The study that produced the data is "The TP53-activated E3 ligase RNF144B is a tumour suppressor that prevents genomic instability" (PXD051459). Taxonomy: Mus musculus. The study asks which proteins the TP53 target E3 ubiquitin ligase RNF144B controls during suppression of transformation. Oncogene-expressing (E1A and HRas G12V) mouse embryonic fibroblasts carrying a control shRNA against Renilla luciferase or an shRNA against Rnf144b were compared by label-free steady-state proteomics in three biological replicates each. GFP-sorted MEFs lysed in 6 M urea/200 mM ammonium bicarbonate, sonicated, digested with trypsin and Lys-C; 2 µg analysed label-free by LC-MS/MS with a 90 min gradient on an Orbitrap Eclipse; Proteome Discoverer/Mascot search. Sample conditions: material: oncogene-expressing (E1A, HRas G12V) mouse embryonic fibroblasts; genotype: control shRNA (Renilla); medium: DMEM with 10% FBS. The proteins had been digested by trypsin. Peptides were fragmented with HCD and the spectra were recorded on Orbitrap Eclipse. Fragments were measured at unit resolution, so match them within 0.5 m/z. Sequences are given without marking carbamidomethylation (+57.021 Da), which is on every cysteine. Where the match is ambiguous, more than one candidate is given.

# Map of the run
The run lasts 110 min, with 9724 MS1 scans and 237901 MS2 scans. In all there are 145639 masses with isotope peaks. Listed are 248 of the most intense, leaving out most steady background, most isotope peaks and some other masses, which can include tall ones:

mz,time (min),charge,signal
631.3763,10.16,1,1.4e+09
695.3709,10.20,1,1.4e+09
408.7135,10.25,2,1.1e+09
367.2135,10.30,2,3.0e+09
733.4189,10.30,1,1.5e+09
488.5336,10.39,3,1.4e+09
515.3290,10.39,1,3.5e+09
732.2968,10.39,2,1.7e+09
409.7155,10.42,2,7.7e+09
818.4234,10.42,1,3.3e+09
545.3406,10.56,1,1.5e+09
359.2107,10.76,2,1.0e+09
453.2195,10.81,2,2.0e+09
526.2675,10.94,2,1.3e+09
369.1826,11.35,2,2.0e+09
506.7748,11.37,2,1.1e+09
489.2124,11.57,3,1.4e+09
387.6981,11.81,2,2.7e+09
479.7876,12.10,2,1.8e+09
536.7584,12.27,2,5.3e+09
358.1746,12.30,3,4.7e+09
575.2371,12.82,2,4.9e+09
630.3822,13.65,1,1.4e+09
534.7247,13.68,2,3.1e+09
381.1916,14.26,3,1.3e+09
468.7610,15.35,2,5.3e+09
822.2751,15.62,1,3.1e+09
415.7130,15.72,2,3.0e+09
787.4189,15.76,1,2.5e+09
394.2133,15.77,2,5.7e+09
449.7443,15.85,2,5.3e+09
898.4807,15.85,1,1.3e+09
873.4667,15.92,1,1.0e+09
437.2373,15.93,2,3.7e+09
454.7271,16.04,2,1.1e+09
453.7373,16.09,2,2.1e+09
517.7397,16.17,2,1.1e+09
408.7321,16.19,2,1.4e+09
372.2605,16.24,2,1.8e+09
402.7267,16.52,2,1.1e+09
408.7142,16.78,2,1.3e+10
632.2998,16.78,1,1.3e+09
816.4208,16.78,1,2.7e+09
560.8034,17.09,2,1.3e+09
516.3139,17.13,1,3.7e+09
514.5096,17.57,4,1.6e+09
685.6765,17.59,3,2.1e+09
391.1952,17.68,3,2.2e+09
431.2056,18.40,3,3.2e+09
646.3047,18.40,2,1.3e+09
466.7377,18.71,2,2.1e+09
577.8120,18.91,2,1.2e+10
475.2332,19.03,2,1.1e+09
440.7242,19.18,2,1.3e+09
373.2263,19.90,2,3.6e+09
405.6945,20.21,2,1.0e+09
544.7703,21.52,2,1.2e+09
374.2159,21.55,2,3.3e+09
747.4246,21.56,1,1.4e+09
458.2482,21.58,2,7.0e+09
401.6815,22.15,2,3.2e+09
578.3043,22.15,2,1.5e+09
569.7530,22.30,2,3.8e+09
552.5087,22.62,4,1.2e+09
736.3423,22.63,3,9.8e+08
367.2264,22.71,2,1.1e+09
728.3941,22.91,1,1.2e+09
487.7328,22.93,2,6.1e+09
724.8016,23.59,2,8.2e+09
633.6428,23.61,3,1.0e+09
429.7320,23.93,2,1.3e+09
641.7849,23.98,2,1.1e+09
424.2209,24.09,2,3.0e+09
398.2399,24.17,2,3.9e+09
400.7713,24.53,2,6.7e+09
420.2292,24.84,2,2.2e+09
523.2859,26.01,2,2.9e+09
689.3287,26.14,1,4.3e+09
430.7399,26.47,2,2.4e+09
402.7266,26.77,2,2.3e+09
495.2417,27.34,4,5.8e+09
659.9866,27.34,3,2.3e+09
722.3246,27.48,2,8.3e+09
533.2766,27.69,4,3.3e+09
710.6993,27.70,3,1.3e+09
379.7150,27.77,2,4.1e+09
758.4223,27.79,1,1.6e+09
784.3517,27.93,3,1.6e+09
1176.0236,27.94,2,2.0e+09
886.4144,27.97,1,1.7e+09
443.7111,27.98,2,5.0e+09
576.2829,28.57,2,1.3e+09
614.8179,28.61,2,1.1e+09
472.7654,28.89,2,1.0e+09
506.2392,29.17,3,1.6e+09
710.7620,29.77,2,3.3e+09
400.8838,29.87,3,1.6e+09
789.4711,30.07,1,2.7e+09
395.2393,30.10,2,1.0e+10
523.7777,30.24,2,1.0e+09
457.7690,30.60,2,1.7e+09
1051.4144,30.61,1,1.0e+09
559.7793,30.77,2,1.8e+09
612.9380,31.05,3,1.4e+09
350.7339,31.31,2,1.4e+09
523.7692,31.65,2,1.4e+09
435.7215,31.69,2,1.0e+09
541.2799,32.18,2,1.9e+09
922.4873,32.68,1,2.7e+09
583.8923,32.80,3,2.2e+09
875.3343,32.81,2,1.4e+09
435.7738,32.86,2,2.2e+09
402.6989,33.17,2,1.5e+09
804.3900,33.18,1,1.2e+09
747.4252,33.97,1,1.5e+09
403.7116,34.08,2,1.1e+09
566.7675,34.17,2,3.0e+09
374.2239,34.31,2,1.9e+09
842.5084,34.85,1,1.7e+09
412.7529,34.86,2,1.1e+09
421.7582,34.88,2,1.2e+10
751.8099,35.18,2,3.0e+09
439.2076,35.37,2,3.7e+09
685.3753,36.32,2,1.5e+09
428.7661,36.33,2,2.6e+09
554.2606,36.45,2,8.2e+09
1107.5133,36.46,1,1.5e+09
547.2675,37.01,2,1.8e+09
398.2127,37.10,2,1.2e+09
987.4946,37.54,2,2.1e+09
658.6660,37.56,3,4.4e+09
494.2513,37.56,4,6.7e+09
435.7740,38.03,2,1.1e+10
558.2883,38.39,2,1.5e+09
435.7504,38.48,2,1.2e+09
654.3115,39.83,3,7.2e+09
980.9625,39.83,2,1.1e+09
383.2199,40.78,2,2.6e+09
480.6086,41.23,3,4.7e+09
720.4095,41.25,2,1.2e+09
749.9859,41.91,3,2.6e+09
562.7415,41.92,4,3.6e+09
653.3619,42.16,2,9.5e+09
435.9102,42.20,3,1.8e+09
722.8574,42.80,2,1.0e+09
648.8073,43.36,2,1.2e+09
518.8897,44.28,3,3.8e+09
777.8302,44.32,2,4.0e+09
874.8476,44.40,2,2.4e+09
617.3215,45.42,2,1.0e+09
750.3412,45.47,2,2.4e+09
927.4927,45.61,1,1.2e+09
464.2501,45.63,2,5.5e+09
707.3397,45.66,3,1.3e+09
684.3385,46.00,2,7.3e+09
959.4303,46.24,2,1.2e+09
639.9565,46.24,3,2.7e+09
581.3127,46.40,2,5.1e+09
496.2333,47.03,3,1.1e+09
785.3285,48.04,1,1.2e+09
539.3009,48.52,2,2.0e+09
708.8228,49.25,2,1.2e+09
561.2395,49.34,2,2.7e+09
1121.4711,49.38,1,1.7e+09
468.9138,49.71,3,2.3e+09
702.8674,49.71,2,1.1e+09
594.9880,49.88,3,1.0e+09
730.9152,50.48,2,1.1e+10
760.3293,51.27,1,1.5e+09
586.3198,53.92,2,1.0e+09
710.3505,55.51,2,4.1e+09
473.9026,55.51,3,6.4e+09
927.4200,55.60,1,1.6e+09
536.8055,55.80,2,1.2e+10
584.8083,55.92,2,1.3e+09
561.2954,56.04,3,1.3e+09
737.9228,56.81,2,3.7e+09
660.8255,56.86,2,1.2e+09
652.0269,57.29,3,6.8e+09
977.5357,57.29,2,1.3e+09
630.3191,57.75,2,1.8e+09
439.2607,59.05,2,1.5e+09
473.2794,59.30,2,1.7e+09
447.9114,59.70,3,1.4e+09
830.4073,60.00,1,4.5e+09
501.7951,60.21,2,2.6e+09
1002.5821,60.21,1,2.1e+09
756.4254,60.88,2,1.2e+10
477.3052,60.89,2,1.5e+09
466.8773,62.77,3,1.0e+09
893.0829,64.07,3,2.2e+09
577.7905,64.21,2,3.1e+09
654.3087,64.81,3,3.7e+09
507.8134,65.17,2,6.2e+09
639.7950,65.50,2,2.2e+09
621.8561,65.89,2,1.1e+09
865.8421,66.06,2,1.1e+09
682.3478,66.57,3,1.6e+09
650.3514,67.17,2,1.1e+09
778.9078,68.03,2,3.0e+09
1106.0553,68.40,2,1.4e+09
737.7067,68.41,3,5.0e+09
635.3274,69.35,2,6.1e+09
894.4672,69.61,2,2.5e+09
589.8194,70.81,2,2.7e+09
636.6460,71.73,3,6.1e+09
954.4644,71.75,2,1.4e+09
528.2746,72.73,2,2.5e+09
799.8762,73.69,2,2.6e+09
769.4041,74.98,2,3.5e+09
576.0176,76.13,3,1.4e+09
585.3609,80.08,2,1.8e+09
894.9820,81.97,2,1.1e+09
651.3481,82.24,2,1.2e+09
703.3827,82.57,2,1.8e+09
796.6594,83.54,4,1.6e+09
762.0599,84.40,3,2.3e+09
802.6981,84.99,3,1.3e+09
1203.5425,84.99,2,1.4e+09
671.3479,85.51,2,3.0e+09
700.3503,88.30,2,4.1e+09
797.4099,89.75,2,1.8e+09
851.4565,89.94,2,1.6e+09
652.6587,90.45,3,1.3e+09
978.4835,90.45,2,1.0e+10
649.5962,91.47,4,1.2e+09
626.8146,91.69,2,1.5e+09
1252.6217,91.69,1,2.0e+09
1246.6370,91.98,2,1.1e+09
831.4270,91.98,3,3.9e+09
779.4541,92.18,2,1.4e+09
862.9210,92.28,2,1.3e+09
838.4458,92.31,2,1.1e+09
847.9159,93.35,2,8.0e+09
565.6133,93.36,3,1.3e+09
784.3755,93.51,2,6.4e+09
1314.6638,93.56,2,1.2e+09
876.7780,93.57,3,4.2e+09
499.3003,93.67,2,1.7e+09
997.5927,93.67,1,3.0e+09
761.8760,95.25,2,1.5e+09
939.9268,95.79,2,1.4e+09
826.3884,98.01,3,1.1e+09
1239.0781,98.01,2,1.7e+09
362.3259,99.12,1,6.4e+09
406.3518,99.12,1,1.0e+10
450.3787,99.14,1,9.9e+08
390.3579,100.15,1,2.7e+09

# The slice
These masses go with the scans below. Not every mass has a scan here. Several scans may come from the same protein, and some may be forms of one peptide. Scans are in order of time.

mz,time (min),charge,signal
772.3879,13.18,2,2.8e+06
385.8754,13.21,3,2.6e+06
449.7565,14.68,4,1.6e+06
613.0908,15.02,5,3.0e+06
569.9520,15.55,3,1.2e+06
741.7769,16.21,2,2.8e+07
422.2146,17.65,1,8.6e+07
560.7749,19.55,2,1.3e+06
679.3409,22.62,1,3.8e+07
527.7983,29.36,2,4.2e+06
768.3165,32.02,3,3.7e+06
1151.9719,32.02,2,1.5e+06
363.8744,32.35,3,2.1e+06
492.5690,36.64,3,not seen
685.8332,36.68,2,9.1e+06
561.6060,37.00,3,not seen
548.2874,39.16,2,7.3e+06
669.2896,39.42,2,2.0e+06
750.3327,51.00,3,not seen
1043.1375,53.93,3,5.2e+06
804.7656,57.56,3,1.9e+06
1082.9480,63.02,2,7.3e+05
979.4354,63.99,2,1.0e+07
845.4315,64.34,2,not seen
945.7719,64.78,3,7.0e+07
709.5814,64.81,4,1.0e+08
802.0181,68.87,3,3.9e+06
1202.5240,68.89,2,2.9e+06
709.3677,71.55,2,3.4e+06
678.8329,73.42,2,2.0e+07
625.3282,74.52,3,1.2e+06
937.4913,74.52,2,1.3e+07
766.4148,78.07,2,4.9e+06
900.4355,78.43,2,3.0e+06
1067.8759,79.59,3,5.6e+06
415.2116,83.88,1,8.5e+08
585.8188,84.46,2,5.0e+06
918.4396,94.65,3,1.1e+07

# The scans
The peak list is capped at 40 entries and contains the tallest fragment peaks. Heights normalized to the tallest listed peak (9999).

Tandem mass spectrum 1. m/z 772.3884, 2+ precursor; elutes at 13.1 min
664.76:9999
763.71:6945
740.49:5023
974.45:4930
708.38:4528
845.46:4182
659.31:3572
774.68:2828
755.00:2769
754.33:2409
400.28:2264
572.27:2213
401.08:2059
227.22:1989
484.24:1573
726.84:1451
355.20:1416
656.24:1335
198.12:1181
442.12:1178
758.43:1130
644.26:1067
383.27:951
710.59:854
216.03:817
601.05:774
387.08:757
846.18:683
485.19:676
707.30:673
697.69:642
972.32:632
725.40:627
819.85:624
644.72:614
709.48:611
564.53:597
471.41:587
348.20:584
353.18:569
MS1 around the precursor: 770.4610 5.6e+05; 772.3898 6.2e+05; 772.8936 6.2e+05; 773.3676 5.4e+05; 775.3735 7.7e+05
Interpretation: KSPEQESVSTAPQR (99%)
Peak annotations: 198.12 b2-H2O | 216.03 b2 | 400.28 y3 | 442.12 b4 | 471.41 y4 | 572.27 y5 | 659.31 y6 | 664.76 y12^2 | 708.38 y13^2 | 758.43 y7 | 763.71 parent-H2O^2 | 845.46 y8 | 972.32 b9 | 974.45 y9

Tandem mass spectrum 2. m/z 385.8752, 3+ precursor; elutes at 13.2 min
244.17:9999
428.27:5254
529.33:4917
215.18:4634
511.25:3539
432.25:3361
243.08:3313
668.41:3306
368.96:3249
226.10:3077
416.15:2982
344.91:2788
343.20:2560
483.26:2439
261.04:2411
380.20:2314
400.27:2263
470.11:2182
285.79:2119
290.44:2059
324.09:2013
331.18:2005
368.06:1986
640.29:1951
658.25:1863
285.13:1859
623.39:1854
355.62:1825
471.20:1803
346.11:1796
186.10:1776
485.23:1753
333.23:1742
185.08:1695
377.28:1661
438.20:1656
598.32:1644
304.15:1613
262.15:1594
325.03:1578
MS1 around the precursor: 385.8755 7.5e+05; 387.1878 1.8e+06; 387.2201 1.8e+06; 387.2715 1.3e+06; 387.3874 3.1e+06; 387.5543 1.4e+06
Interpretation: DARPASSAGVPK (99%)
Peak annotations: 226.10 y2-H2O | 244.17 y2 | 343.20 y3 or b3 | 380.20 parent-H2O^3 | 400.27 y4 | 483.26 a5 | 485.23 y10^2 | 511.25 b5 | 598.32 b6

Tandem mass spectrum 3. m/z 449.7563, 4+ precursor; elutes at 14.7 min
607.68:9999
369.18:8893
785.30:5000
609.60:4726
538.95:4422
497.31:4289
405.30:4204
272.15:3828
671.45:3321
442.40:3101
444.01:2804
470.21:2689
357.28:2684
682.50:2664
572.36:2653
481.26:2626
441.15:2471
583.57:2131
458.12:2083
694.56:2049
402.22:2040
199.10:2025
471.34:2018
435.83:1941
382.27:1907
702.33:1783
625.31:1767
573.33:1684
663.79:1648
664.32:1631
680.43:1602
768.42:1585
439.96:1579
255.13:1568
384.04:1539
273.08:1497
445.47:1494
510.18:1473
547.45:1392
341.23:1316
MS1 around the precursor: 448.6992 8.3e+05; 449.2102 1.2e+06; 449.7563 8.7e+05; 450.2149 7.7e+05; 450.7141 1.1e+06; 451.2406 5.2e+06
Interpretation: RTVILHDRPEVAHPR (99%)
Peak annotations: 255.13 y2-NH3 | 272.15 y2 | 357.28 b3 | 405.30 y10^3 | 445.47 parent-H2O^4 | 470.21 b4 | 481.26 y8^2 | 538.95 y9^2 | 547.45 y14^3 | 583.57 b5 | 607.68 y10^2 | 609.60 b10^2 | 663.79 y11^2 | 694.56 b12^2

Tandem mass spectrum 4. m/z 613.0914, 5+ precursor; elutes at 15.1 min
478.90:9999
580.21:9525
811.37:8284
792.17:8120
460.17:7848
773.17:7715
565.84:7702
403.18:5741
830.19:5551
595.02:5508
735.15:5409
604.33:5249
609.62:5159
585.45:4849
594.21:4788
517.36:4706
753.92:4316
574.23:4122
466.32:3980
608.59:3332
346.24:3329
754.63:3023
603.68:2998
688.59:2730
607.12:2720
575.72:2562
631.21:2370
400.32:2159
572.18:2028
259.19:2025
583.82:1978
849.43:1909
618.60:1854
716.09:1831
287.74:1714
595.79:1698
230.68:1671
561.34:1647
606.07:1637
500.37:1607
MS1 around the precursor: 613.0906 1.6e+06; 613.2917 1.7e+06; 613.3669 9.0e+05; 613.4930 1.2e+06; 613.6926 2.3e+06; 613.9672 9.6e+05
Interpretation: RAHTPTPGIYMGRPTHSGGGGGGGGGGGGGGGGGGR (90%)
Peak annotations: 230.68 y6^2 | 259.19 y7^2 | 287.74 y8^2 | 346.24 y4 | 403.18 y5 | 460.17 y6 | 466.32 b4 | 517.36 y7 | 574.23 y8 | 594.21 y24^3 | 609.62 parent-H2O^5 | 631.21 y9 | 688.59 y10 | 716.09 b22^3 | 811.37 b27^3 | 849.43 b29^3

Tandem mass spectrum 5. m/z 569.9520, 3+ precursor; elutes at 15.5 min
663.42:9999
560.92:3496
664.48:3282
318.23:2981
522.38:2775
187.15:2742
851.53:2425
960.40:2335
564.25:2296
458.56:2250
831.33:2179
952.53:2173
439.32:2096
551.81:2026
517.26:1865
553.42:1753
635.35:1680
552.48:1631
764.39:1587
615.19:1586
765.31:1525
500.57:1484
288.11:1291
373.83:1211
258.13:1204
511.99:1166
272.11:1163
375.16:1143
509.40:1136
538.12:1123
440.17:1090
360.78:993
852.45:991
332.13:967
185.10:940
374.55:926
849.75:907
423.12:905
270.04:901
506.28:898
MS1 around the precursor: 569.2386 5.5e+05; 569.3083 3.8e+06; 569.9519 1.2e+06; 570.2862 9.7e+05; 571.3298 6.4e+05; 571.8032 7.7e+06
Interpretation: LRDHLLESEDSHTR (99%)
Peak annotations: 258.13 y2-H2O | 270.04 b2 | 318.23 b5^2 | 439.32 b7^2 | 522.38 b4 | 564.25 parent-H2O^3 | 615.19 y5 | 635.35 b5 | 831.33 y7 | 960.40 y8

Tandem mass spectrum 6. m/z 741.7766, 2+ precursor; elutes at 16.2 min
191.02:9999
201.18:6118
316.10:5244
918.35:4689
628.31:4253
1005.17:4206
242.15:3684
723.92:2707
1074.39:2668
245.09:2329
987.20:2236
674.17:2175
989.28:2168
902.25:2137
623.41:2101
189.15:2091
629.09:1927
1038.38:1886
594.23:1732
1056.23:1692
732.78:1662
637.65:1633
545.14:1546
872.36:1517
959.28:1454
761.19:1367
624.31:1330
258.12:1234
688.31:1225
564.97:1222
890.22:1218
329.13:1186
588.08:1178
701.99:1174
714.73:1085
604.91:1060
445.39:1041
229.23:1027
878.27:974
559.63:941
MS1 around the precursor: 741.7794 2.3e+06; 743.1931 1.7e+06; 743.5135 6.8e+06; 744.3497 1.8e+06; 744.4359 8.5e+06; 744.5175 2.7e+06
Interpretation: SLDECCHSESSTA (99%)
Peak annotations: 191.02 y2 | 201.18 b2 | 316.10 b3 | 559.63 b9^2 | 732.78 parent-H2O^2 | 878.27 y8 | 902.25 b7 | 989.28 b8 | 1038.38 y9

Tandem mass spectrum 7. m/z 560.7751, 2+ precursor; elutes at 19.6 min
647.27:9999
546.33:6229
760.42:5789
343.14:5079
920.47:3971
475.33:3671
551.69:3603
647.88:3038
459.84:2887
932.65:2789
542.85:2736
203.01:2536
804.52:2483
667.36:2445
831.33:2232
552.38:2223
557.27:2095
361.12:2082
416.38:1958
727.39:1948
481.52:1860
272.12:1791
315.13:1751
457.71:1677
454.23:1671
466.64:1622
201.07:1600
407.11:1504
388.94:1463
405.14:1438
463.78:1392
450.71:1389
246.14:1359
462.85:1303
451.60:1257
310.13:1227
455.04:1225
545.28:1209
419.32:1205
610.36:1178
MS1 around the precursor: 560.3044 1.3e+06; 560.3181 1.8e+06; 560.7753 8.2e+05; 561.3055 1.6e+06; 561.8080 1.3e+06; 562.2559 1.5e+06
Interpretation: EACLTATAQR (99%)
Peak annotations: 201.07 b2 | 343.14 b3-H2O | 361.12 b3 | 475.33 y4 | 546.33 y5 | 551.69 parent-H2O^2 | 557.27 b5-H2O | 647.27 y6 | 760.42 y7 | 920.47 y8

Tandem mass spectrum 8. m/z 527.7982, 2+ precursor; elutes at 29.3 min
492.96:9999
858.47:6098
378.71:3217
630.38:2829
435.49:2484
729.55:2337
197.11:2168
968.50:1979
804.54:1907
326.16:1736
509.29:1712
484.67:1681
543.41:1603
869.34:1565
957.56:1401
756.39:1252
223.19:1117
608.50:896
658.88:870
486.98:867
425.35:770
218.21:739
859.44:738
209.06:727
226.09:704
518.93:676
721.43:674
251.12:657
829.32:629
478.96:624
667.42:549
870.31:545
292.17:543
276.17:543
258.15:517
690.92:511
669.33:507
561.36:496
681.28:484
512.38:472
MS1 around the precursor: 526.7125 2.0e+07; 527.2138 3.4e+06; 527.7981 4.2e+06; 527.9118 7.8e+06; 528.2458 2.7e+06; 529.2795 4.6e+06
Interpretation: PVEVSPAVTR (99%)
Peak annotations: 197.11 b2 | 258.15 y2-H2O | 276.17 y2 | 326.16 b3 | 425.35 b4 | 512.38 b5 | 518.93 parent-H2O^2 | 543.41 y5 | 630.38 y6 | 729.55 y7 | 858.47 y8 | 859.44 y8 M+1 | 957.56 y9

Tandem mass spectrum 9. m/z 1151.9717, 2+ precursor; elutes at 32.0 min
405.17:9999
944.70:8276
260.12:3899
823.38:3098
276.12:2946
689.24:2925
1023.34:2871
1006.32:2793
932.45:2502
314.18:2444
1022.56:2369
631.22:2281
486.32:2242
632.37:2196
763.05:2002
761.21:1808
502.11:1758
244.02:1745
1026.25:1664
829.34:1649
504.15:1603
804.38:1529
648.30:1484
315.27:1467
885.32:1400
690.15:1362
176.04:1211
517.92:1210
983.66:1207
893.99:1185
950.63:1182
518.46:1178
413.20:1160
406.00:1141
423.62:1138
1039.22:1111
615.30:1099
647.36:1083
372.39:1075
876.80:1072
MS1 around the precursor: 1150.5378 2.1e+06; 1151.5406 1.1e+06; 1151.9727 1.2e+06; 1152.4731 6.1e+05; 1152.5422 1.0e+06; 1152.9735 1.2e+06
Interpretation: DCELENQETHDQDGNEELK (99%)
Peak annotations: 260.12 y2 | 276.12 b2 | 405.17 b3 | 406.00 b3 M+1 | 615.30 y5-NH3 | 632.37 y5 | 647.36 b5 | 689.24 y6 | 690.15 y6 M+1 | 761.21 b6 | 804.38 y7 | 932.45 y8 | 1022.56 b17^2

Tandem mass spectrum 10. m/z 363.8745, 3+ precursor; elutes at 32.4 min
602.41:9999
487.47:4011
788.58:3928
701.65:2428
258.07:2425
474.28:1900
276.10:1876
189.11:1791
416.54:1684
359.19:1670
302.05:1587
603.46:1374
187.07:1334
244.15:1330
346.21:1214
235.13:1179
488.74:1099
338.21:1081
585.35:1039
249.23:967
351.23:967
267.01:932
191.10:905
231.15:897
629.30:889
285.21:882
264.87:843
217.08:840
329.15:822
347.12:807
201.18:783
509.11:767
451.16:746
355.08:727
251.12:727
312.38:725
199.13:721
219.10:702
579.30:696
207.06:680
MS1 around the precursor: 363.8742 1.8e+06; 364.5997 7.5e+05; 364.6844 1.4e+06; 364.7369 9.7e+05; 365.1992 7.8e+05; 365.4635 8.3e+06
Interpretation: IGMSVN[Deamidated]ALRK (99%)
Peak annotations: 351.23 y6^2 | 416.54 y3 | 487.47 y4 | 602.41 y5 | 701.65 y6 | 788.58 y7

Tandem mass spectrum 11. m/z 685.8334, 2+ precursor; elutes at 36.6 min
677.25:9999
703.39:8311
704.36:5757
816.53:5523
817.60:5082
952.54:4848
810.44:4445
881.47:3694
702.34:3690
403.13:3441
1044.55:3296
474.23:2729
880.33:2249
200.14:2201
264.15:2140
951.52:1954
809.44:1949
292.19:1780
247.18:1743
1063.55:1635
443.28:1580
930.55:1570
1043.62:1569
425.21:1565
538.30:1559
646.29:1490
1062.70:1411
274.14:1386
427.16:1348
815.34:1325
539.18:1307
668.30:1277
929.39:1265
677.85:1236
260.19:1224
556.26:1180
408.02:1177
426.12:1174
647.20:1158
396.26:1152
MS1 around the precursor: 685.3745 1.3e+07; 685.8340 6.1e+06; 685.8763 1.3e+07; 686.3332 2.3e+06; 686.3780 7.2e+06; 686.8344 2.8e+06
Interpretation: not identified

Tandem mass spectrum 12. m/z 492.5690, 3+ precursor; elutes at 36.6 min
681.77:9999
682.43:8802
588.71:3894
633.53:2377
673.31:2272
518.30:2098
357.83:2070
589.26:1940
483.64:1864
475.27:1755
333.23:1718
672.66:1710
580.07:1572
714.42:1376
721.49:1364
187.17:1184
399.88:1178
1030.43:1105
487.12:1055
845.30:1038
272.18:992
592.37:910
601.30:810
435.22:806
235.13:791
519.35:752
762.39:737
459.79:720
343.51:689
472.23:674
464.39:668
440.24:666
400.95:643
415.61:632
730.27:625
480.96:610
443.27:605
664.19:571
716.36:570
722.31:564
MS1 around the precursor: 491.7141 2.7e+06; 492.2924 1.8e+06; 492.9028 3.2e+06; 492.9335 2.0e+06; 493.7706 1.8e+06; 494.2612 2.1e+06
Interpretation: LWREEEDGQWK (99%)
Peak annotations: 272.18 a2 | 333.23 y2 | 357.83 b5^2 | 443.27 y3-H2O | 518.30 y4 | 519.35 y4 M+1 | 588.71 y9^2 | 633.53 y5 | 681.77 y10^2 | 714.42 b5 | 762.39 y6

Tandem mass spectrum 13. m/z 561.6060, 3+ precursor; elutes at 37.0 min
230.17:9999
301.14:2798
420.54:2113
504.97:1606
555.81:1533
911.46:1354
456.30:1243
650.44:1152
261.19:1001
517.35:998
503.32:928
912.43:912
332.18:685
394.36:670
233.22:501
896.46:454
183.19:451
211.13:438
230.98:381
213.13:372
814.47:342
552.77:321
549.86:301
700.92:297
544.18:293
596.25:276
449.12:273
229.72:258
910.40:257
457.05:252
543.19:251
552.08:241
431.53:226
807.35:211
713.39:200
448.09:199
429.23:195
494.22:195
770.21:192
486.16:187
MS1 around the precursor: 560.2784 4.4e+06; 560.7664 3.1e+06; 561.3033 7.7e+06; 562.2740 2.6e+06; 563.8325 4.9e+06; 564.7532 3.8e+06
Interpretation: RYEFQGN[Deamidated]HFQVTR (80%); RYEFQ[Deamidated]GNHFQVTR (5%)
The site of the modification is ambiguous.
Peak annotations under the best match: 503.32 y4 | 517.35 b8^2 | 555.81 parent-H2O^3 | 596.25 b4 | 650.44 y5 | 896.46 b7

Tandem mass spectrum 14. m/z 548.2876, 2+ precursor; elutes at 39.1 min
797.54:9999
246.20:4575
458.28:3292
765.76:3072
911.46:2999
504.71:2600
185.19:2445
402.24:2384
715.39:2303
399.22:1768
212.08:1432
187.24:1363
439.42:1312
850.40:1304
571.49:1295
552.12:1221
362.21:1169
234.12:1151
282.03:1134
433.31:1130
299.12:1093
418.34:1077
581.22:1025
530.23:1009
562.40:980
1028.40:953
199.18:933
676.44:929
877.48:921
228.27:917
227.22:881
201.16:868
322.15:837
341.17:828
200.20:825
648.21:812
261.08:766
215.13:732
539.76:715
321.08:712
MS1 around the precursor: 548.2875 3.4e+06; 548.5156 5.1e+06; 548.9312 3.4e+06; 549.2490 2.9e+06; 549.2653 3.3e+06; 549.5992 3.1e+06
Interpretation: SPNPELPDVK (99%)
Peak annotations: 185.19 b2 | 228.27 y2-H2O | 246.20 y2 | 282.03 b3-NH3 | 299.12 b3 | 399.22 y7^2 | 458.28 y4 | 504.71 y9^2 | 571.49 y5 | 797.54 y7 | 850.40 b8 | 911.46 y8

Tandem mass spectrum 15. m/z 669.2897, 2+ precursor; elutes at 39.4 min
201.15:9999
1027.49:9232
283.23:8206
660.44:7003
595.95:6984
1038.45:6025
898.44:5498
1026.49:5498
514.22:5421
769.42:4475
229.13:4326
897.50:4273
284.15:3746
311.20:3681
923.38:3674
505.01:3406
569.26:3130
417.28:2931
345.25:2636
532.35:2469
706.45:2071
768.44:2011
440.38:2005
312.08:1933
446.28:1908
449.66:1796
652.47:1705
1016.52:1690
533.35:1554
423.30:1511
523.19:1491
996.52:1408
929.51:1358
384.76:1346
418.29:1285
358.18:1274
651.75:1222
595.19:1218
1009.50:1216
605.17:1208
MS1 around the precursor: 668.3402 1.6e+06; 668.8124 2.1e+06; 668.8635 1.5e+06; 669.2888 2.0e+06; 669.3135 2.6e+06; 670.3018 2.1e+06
Interpretation: DIADGCMETPTK (99%)
Peak annotations: 201.15 a2 | 229.13 b2 | 345.25 y3 | 446.28 y4 | 660.44 parent-H2O^2 | 706.45 y6 | 923.38 y8 | 1038.45 y9

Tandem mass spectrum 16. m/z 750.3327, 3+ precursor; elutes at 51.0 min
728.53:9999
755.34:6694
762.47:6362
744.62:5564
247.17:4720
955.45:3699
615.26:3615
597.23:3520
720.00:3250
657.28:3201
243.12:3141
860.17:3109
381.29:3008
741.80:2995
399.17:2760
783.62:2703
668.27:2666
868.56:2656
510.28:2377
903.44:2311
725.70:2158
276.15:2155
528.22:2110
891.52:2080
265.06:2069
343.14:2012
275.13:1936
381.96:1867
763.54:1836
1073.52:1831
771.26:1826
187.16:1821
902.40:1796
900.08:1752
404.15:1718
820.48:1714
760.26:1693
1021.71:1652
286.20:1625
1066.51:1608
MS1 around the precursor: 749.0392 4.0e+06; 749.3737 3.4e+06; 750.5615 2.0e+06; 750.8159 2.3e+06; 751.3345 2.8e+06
Interpretation: PGETQEEEANSGEEPFIETR (90%)
Peak annotations: 276.15 y2 | 381.96 y6^2 | 615.26 b12^2 | 762.47 y6 | 763.54 y6 M+1 | 771.26 b7 | 891.52 y7

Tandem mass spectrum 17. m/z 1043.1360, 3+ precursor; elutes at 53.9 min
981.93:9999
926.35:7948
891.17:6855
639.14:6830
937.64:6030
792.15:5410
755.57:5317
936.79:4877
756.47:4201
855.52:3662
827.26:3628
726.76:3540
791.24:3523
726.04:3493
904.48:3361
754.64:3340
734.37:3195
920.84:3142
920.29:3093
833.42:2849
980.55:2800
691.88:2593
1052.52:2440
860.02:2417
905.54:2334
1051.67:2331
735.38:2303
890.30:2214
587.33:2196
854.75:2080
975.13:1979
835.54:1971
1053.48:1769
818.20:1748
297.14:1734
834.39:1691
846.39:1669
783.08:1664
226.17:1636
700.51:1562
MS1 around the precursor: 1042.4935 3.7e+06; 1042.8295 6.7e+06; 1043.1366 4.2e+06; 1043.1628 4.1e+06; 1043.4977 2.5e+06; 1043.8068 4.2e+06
Interpretation: TPHGTSEEGHCEEEQAAPQAFVFGQNLR picked at isotope +1 (75%)
Peak annotations: 587.33 y5 | 734.37 y6 | 791.24 b14^2 | 833.42 y7 | 834.39 y7 M+1 | 854.75 b15^2 | 890.30 b16^2 | 926.35 b17^2 | 980.55 y8 | 1051.67 y9

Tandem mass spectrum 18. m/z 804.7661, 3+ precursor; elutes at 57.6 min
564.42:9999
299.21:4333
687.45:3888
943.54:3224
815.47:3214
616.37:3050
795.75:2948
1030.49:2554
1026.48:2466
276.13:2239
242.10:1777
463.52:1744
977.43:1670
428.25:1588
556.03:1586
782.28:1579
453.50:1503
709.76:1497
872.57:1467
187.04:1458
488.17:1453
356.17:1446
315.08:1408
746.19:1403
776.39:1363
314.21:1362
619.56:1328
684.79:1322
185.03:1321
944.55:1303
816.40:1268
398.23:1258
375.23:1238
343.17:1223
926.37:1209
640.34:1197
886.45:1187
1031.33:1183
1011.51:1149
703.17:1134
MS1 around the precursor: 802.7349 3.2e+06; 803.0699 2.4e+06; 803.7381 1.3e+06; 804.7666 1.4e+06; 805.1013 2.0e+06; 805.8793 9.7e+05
Interpretation: GLQVGQTSTATIQPSQQAQIVTR (99%)
Peak annotations: 276.13 y2 | 299.21 b3 | 375.23 y3 | 398.23 b4 | 488.17 y4 | 564.42 y10^2 | 616.37 y5 | 684.79 y12^2 | 687.45 y6 | 815.47 y7 | 816.40 y7 M+1 | 872.57 b9 | 943.54 y8 | 944.55 y8 M+1 | 1026.48 b11-H2O | 1030.49 y9 | 1031.33 y9 M+1

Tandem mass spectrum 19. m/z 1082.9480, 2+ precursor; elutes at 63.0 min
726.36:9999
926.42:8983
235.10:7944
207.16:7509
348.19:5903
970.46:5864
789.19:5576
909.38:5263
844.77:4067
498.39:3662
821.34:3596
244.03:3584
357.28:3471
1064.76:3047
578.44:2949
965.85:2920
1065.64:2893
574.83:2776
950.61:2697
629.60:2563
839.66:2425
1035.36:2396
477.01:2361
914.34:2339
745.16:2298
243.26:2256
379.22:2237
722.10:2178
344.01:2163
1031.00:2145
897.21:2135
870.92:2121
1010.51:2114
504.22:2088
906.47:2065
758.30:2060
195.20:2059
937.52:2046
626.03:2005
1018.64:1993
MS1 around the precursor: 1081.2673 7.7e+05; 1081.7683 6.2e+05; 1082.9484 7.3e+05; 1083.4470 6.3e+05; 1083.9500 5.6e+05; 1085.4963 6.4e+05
Interpretation: SFLENMEVECHYQCYR (99%)
Peak annotations: 207.16 a2 | 235.10 b2 | 348.19 b3 | 477.01 b4 | 498.39 y3 | 626.03 y4 | 722.10 b6 or y10^2 | 789.19 y5 | 844.77 y12^2 | 909.38 y13^2 | 914.34 b14^2 | 926.42 y6 | 950.61 b8 | 965.85 y14^2

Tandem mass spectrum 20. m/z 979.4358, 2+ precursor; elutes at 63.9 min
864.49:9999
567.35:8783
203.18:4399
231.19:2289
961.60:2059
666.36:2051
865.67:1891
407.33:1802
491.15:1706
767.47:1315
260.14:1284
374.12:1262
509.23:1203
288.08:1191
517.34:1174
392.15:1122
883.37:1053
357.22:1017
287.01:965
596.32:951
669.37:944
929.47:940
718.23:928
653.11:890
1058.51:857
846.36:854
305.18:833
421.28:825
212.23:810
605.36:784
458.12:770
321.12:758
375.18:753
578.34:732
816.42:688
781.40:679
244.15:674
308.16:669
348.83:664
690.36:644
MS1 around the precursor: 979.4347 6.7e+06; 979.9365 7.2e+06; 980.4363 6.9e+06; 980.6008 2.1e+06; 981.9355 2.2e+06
Interpretation: MVGSCCTSPNPTVCFLK (99%)
Peak annotations: 203.18 a2 | 231.19 b2 | 260.14 a3 or y2 | 288.08 b3 | 357.22 b4-H2O | 375.18 b4 | 407.33 y3 | 517.34 b5-H2O | 567.35 y4 | 666.36 y5 | 767.47 y6 | 864.49 y7 | 865.67 y7 M+1 | 883.37 b8 | 961.60 y8-NH3 | 1058.51 y9-NH3

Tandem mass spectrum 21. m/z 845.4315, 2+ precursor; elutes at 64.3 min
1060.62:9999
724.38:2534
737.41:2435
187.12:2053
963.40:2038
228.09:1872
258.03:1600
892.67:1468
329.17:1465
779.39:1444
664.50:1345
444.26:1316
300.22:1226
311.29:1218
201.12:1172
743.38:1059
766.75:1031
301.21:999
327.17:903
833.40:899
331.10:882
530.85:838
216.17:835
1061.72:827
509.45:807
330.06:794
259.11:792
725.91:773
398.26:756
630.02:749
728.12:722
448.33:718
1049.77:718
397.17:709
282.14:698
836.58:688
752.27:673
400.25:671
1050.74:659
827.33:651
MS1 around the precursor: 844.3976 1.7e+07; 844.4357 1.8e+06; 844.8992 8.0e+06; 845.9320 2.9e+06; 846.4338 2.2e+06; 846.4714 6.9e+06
Interpretation: SVLNTDPALDSELTSK (99%)
Peak annotations: 187.12 b2 | 216.17 y2-H2O | 282.14 b3-H2O | 300.22 b3 | 397.17 b4-NH3 | 448.33 y4 | 530.85 y10^2 | 664.50 y6 | 752.27 y14^2 | 779.39 y7 | 836.58 parent-H2O^2 | 892.67 y8 | 963.40 y9 | 1060.62 y10 | 1061.72 y10 M+1

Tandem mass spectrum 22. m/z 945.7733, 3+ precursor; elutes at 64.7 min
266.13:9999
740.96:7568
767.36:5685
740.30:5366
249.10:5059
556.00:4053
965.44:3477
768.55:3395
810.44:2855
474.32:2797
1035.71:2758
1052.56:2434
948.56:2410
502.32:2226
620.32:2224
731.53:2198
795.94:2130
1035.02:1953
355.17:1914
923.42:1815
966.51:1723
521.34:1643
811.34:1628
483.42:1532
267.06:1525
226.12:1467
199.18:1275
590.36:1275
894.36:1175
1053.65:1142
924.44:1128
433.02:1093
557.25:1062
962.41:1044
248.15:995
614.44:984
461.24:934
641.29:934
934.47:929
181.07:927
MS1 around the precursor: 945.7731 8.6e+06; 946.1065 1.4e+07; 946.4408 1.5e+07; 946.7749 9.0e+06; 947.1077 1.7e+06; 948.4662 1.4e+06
Interpretation: HQPQEFPTYVEPTNDEICEAFRK (99%)
Peak annotations: 248.15 b2-H2O | 249.10 b2-NH3 | 266.13 b2 | 433.02 b7^2 | 474.32 b4-NH3 or b8-H2O^2 | 483.42 b8^2 | 521.34 y4 | 614.44 b10^2 | 620.32 b5 | 641.29 y10^2 | 731.53 y12-H2O^2 | 740.30 y12^2 | 767.36 b6 | 768.55 b6 M+1 | 795.94 y13-H2O^2 | 810.44 y6 | 811.34 y6 M+1 | 923.42 y7 | 924.44 y7 M+1 | 965.44 b8 | 966.51 b8 M+1 | 1035.02 y17^2 | 1052.56 y8 | 1053.65 y8 M+1

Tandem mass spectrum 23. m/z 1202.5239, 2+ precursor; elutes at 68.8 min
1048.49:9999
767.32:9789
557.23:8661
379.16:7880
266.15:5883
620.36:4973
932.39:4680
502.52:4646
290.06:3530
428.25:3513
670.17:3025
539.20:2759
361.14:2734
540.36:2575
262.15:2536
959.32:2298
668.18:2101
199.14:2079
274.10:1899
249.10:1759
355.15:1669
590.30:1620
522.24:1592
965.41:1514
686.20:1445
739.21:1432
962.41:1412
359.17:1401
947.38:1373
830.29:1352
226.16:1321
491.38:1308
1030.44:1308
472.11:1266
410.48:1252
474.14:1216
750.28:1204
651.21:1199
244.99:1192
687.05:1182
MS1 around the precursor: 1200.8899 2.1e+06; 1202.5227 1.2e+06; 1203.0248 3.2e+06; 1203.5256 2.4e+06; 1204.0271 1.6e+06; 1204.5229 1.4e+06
Against scan 22, this peptide measures about 431.26 Da lighter. The peaks in common include scan 22's b2, b5, b6 and b8. Shifted by that mass: that scan's y6 to 379.16 (y3 here).
Interpretation: HQPQEFPTYVEPTNDEICEA (90%)
Peak annotations: 249.10 b2-NH3 | 266.15 b2 | 361.14 y3-H2O | 379.16 y3 | 474.14 b4-NH3 or y4-H2O | 491.38 b4 | 620.36 b5 | 750.28 b6-NH3 | 767.32 b6 | 947.38 b8-H2O | 965.41 b8 | 1030.44 y9-H2O | 1048.49 y9

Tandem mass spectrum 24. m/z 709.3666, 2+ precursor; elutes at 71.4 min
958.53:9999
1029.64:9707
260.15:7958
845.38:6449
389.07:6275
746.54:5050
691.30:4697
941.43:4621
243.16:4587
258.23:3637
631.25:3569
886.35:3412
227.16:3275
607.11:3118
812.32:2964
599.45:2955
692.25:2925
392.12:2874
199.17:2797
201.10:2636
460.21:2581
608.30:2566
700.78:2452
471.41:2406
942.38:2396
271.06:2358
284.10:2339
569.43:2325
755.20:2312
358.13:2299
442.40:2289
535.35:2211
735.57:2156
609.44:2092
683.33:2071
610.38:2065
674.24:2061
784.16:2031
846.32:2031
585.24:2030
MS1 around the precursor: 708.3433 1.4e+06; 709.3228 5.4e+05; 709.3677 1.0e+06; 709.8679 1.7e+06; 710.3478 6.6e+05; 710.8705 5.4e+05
Interpretation: MQEALVDLELEK (99%)
Peak annotations: 243.16 b2-NH3 | 260.15 b2 | 389.07 b3 or y3 | 460.21 b4 | 631.25 y5 | 746.54 y6 | 845.38 y7 | 846.32 y7 M+1 | 958.53 y8 | 1029.64 y9

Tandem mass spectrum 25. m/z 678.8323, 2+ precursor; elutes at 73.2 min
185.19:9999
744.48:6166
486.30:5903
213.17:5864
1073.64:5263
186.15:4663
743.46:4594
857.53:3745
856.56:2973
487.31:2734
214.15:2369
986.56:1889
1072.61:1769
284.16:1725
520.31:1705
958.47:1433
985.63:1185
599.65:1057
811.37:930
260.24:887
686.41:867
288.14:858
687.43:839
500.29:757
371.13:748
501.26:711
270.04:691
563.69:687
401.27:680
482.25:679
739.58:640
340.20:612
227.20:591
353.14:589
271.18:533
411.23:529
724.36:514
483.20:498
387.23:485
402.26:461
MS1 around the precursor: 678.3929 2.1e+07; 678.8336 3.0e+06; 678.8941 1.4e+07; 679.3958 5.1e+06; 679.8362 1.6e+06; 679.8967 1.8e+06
Interpretation: WTGRGEGGHMIR (75%); NVGQFSGFPFEK (10%)
Another sequence also explains some of the peaks.
Peak annotations under the best match: 260.24 a2 | 288.14 b2 | 744.48 b7 | 856.56 y8

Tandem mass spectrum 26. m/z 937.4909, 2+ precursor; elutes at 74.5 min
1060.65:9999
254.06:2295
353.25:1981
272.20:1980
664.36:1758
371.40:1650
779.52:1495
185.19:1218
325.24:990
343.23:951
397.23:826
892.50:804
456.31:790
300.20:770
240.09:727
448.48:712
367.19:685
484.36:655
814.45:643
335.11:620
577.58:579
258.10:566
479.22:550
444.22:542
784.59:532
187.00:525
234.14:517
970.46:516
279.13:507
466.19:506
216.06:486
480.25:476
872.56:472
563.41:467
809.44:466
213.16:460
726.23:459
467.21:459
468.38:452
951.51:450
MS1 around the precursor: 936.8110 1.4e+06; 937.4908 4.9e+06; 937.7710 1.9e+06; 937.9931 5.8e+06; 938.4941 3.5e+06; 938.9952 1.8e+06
Against scan 21, this peptide measures about 184.12 Da heavier. Shared peaks include scan 21's y4, y6, y7, y8 and y10. Shifted by that mass: that scan's b2 to 371.40 (b4 here), b3 to 484.36 (b5 here).
Interpretation: LASVLNTDPALDSELTSK (99%)
Peak annotations: 185.19 b2 | 234.14 y2 | 254.06 b3-H2O | 272.20 b3 | 335.11 y3 | 343.23 a4 | 353.25 b4-H2O | 371.40 b4 | 448.48 y4 | 456.31 a5 | 484.36 b5 | 664.36 y6 | 779.52 y7 | 814.45 b8 | 892.50 y8 | 1060.65 y10

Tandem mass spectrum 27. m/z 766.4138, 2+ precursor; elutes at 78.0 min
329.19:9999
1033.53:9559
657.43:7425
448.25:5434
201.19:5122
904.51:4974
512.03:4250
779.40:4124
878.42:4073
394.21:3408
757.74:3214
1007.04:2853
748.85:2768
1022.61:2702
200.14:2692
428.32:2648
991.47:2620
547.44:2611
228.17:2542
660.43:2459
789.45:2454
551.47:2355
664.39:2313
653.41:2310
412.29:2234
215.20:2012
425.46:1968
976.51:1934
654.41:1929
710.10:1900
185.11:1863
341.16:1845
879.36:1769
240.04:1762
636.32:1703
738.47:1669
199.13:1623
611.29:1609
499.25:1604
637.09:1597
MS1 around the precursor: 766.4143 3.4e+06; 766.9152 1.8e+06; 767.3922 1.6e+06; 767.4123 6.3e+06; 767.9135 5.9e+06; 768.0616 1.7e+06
Interpretation: SLQVAEDELVSTLK (99%)
Peak annotations: 201.19 b2 | 329.19 b3 | 428.32 b4 | 448.25 y4 | 499.25 b5 | 547.44 y5 | 611.29 b6-NH3 | 660.43 y6 | 757.74 parent-H2O^2 | 789.45 y7 | 904.51 y8 | 1033.53 y9

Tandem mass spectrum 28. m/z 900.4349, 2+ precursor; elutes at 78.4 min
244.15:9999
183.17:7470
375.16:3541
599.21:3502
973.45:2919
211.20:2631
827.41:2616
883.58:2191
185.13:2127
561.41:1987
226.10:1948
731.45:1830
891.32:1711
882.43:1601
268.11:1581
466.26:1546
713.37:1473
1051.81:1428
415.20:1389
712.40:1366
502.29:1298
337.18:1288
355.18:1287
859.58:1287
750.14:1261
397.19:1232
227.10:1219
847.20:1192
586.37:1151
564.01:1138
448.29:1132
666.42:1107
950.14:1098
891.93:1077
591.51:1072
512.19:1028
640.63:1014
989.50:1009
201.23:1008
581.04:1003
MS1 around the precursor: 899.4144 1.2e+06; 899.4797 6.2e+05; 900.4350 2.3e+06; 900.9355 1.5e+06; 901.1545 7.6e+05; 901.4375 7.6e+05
Interpretation: PLGSEDIDNQGLWMPK (99%)
Peak annotations: 183.17 a2 | 211.20 b2 | 226.10 y2-H2O | 244.15 y2 | 268.11 b3 | 337.18 b4-H2O | 355.18 b4 | 375.16 y3 | 466.26 b5-H2O | 561.41 y4 | 599.21 b6 | 712.40 b7 | 713.37 y6-H2O | 731.45 y6 | 827.41 b8 | 859.58 y7 | 891.32 parent-H2O^2 | 973.45 y8

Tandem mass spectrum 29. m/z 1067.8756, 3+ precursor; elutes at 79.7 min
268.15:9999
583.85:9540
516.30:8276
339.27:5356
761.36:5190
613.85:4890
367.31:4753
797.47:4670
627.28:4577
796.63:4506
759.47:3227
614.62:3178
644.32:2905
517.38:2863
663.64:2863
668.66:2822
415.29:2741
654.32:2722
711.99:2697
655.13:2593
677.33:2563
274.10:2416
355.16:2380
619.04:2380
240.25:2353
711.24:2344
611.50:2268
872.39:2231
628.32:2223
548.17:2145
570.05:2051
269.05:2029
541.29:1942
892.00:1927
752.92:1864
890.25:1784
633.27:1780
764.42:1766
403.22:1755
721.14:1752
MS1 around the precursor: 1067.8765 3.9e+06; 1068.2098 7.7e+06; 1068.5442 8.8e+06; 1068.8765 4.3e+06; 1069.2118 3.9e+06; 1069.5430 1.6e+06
Interpretation: INNAHTIGCNAVSWAPAVVPGSLIDQPSGQK (90%)
Peak annotations: 516.30 y5 | 517.38 y5 M+1 | 583.85 b11^2 | 613.85 y12^2 | 633.27 b6-H2O or b12^2 | 644.32 y6 | 663.64 y13^2 | 759.47 y7 | 764.42 b7 | 796.63 b15-H2O^2 or y16^2 | 872.39 y8

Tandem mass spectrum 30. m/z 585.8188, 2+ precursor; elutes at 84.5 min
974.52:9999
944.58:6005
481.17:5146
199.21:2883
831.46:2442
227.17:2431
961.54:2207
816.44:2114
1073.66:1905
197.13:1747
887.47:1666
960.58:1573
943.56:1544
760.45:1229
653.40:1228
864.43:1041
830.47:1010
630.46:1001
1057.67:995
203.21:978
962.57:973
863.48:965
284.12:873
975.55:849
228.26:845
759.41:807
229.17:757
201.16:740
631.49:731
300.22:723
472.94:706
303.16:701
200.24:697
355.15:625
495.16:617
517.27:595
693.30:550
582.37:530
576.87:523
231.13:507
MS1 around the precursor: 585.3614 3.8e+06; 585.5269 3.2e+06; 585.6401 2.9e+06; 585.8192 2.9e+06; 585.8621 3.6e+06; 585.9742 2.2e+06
Interpretation: PVSAYALFFR (99%)
Peak annotations: 197.13 b2 | 284.12 b3 | 355.15 b4 | 576.87 parent-H2O^2 | 582.37 y4 | 653.40 y5 | 816.44 y6 | 831.46 b8-H2O | 887.47 y7 | 974.52 y8 | 975.55 y8 M+1 | 1073.66 y9

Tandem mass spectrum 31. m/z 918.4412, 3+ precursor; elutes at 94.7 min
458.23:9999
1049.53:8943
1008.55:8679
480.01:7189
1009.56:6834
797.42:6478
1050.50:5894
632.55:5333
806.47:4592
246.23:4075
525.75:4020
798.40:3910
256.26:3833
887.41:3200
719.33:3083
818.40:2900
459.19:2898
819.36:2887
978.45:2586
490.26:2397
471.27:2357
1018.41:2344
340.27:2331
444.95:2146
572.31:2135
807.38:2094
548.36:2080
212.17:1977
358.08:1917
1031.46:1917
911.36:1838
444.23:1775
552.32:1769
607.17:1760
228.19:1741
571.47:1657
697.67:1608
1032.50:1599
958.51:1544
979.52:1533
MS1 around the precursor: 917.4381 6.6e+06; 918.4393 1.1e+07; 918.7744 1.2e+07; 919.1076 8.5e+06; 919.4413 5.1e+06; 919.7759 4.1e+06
Compared with scan 14, the neutral mass is about 1657.74 Da heavier. The peaks in common include scan 14's y2, y4, y5, y7 and y8.
Interpretation: TPMEIFVCAYFMPASPNPELPDVK (99%)
Peak annotations: 228.19 y2-H2O | 246.23 y2 | 458.23 y4 | 548.36 y10^2 | 571.47 y5 | 572.31 b5 | 632.55 y12^2 | 697.67 y13^2 | 719.33 b6 | 797.42 y7 | 798.40 y7 M+1 | 818.40 b7 | 911.36 y8 | 978.45 b8 | 979.52 b8 M+1 | 1008.55 y9 | 1009.56 y9 M+1 | 1018.41 y18^2 or b18-H2O^2 | 1031.46 b9-H2O | 1032.50 b9-H2O M+1 | 1049.53 b9 | 1050.50 b9 M+1

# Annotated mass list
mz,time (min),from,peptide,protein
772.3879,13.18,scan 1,KSPEQESVSTAPQR,Spart
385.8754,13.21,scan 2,DARPASSAGVPK,Ttc9
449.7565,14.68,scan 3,RTVILHDRPEVAHPR,Sltm
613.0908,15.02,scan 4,RAHTPTPGIYMGRPTHSGGGGGGGGGGGGGGGGGGR,a variant or close relative of Tra2a
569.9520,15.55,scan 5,LRDHLLESEDSHTR,Trip11
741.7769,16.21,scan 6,SLDECCHSESSTA,"GC of Bos taurus, a contaminant"
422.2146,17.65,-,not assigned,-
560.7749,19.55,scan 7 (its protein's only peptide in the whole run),EACLTATAQR,Dcaf5 (rests on one peptide)
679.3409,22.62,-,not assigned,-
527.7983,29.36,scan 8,PVEVSPAVTR,Spart
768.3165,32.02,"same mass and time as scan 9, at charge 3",DCELENQETHDQDGNEELK,Sltm
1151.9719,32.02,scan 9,DCELENQETHDQDGNEELK,Sltm
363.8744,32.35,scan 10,IGMSVN[Deamidated]ALRK,Tcea1
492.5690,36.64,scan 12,LWREEEDGQWK,Sec13
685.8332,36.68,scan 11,not assigned,-
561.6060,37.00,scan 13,RYEFQGN[Deamidated]HFQVTR (site uncertain),Dpp3
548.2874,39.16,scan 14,SPNPELPDVK,"GC of Bos taurus, a contaminant"
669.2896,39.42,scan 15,DIADGCMETPTK,Ahnak2
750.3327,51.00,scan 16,PGETQEEEANSGEEPFIETR,Becn1
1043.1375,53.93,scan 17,TPHGTSEEGHCEEEQAAPQAFVFGQNLR picked at isotope +1 (uncertain),"Ranbp3, if the peptide is right"
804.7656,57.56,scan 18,GLQVGQTSTATIQPSQQAQIVTR,Tox4
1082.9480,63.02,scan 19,SFLENMEVECHYQCYR,Coa7
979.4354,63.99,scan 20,MVGSCCTSPNPTVCFLK,"GC of Bos taurus, a contaminant"
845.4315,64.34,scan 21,SVLNTDPALDSELTSK,Dpp3
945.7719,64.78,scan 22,HQPQEFPTYVEPTNDEICEAFRK,"GC of Bos taurus, a contaminant"
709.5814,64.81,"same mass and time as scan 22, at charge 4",HQPQEFPTYVEPTNDEICEAFRK,"GC of Bos taurus, a contaminant"
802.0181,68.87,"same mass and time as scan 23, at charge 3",HQPQEFPTYVEPTNDEICEA,"GC of Bos taurus, a contaminant"
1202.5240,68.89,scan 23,HQPQEFPTYVEPTNDEICEA,"GC of Bos taurus, a contaminant"
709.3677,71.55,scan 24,MQEALVDLELEK,Mad1l1
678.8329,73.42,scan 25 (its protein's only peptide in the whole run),WTGRGEGGHMIR (uncertain),"Uncharacterized protein (Q8C4R4), if the peptide is right (rests on one peptide)"
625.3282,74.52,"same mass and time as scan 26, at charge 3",LASVLNTDPALDSELTSK,Dpp3
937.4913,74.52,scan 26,LASVLNTDPALDSELTSK,Dpp3
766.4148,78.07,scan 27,SLQVAEDELVSTLK,Ubl4a
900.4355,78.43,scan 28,PLGSEDIDNQGLWMPK,Bms1
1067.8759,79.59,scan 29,INNAHTIGCNAVSWAPAVVPGSLIDQPSGQK,Sec13
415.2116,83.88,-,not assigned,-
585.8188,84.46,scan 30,PVSAYALFFR,Tox4 (or a close relative)
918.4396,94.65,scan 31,TPMEIFVCAYFMPASPNPELPDVK,"GC of Bos taurus, a contaminant"

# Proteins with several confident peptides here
- Scans 1 and 8: 2 peptides of Spartin (Spart, Q8R1X6). These scans cover residues 125-138 and 470-479 of its 671 residues.
- Scans 3 and 9: 2 peptides of SAFB-like transcription modulator (Sltm, Q8CH25). These scans cover residues 106-124 and 851-865 of its 1031 residues.
- Scans 6, 14, 20, 22, 23 and 31: 6 peptides of Vitamin D-binding protein (GC, Q3MHN5, Bos taurus), a common contaminant. These scans cover residues 128-150, 185-201, 303-326 and 370-382 of its 474 residues.
- Scans 12 and 29: 2 peptides of Protein SEC13 homolog (Sec13, Q9D1M0). These scans cover residues 145-175 and 193-203 of its 322 residues.
- Scans 13, 21 and 26: 3 peptides of Dipeptidyl peptidase 3 (Dpp3, Q99KK7). These scans cover residues 216-233 and 236-248 of its 738 residues.
- Scans 18 and 30: 2 peptides of TOX high mobility group box family member 4 (Tox4, Q8BU11). These scans cover residues 226-235 and 399-421 of its 619 residues. 1 of the peptides could also come from a close relative.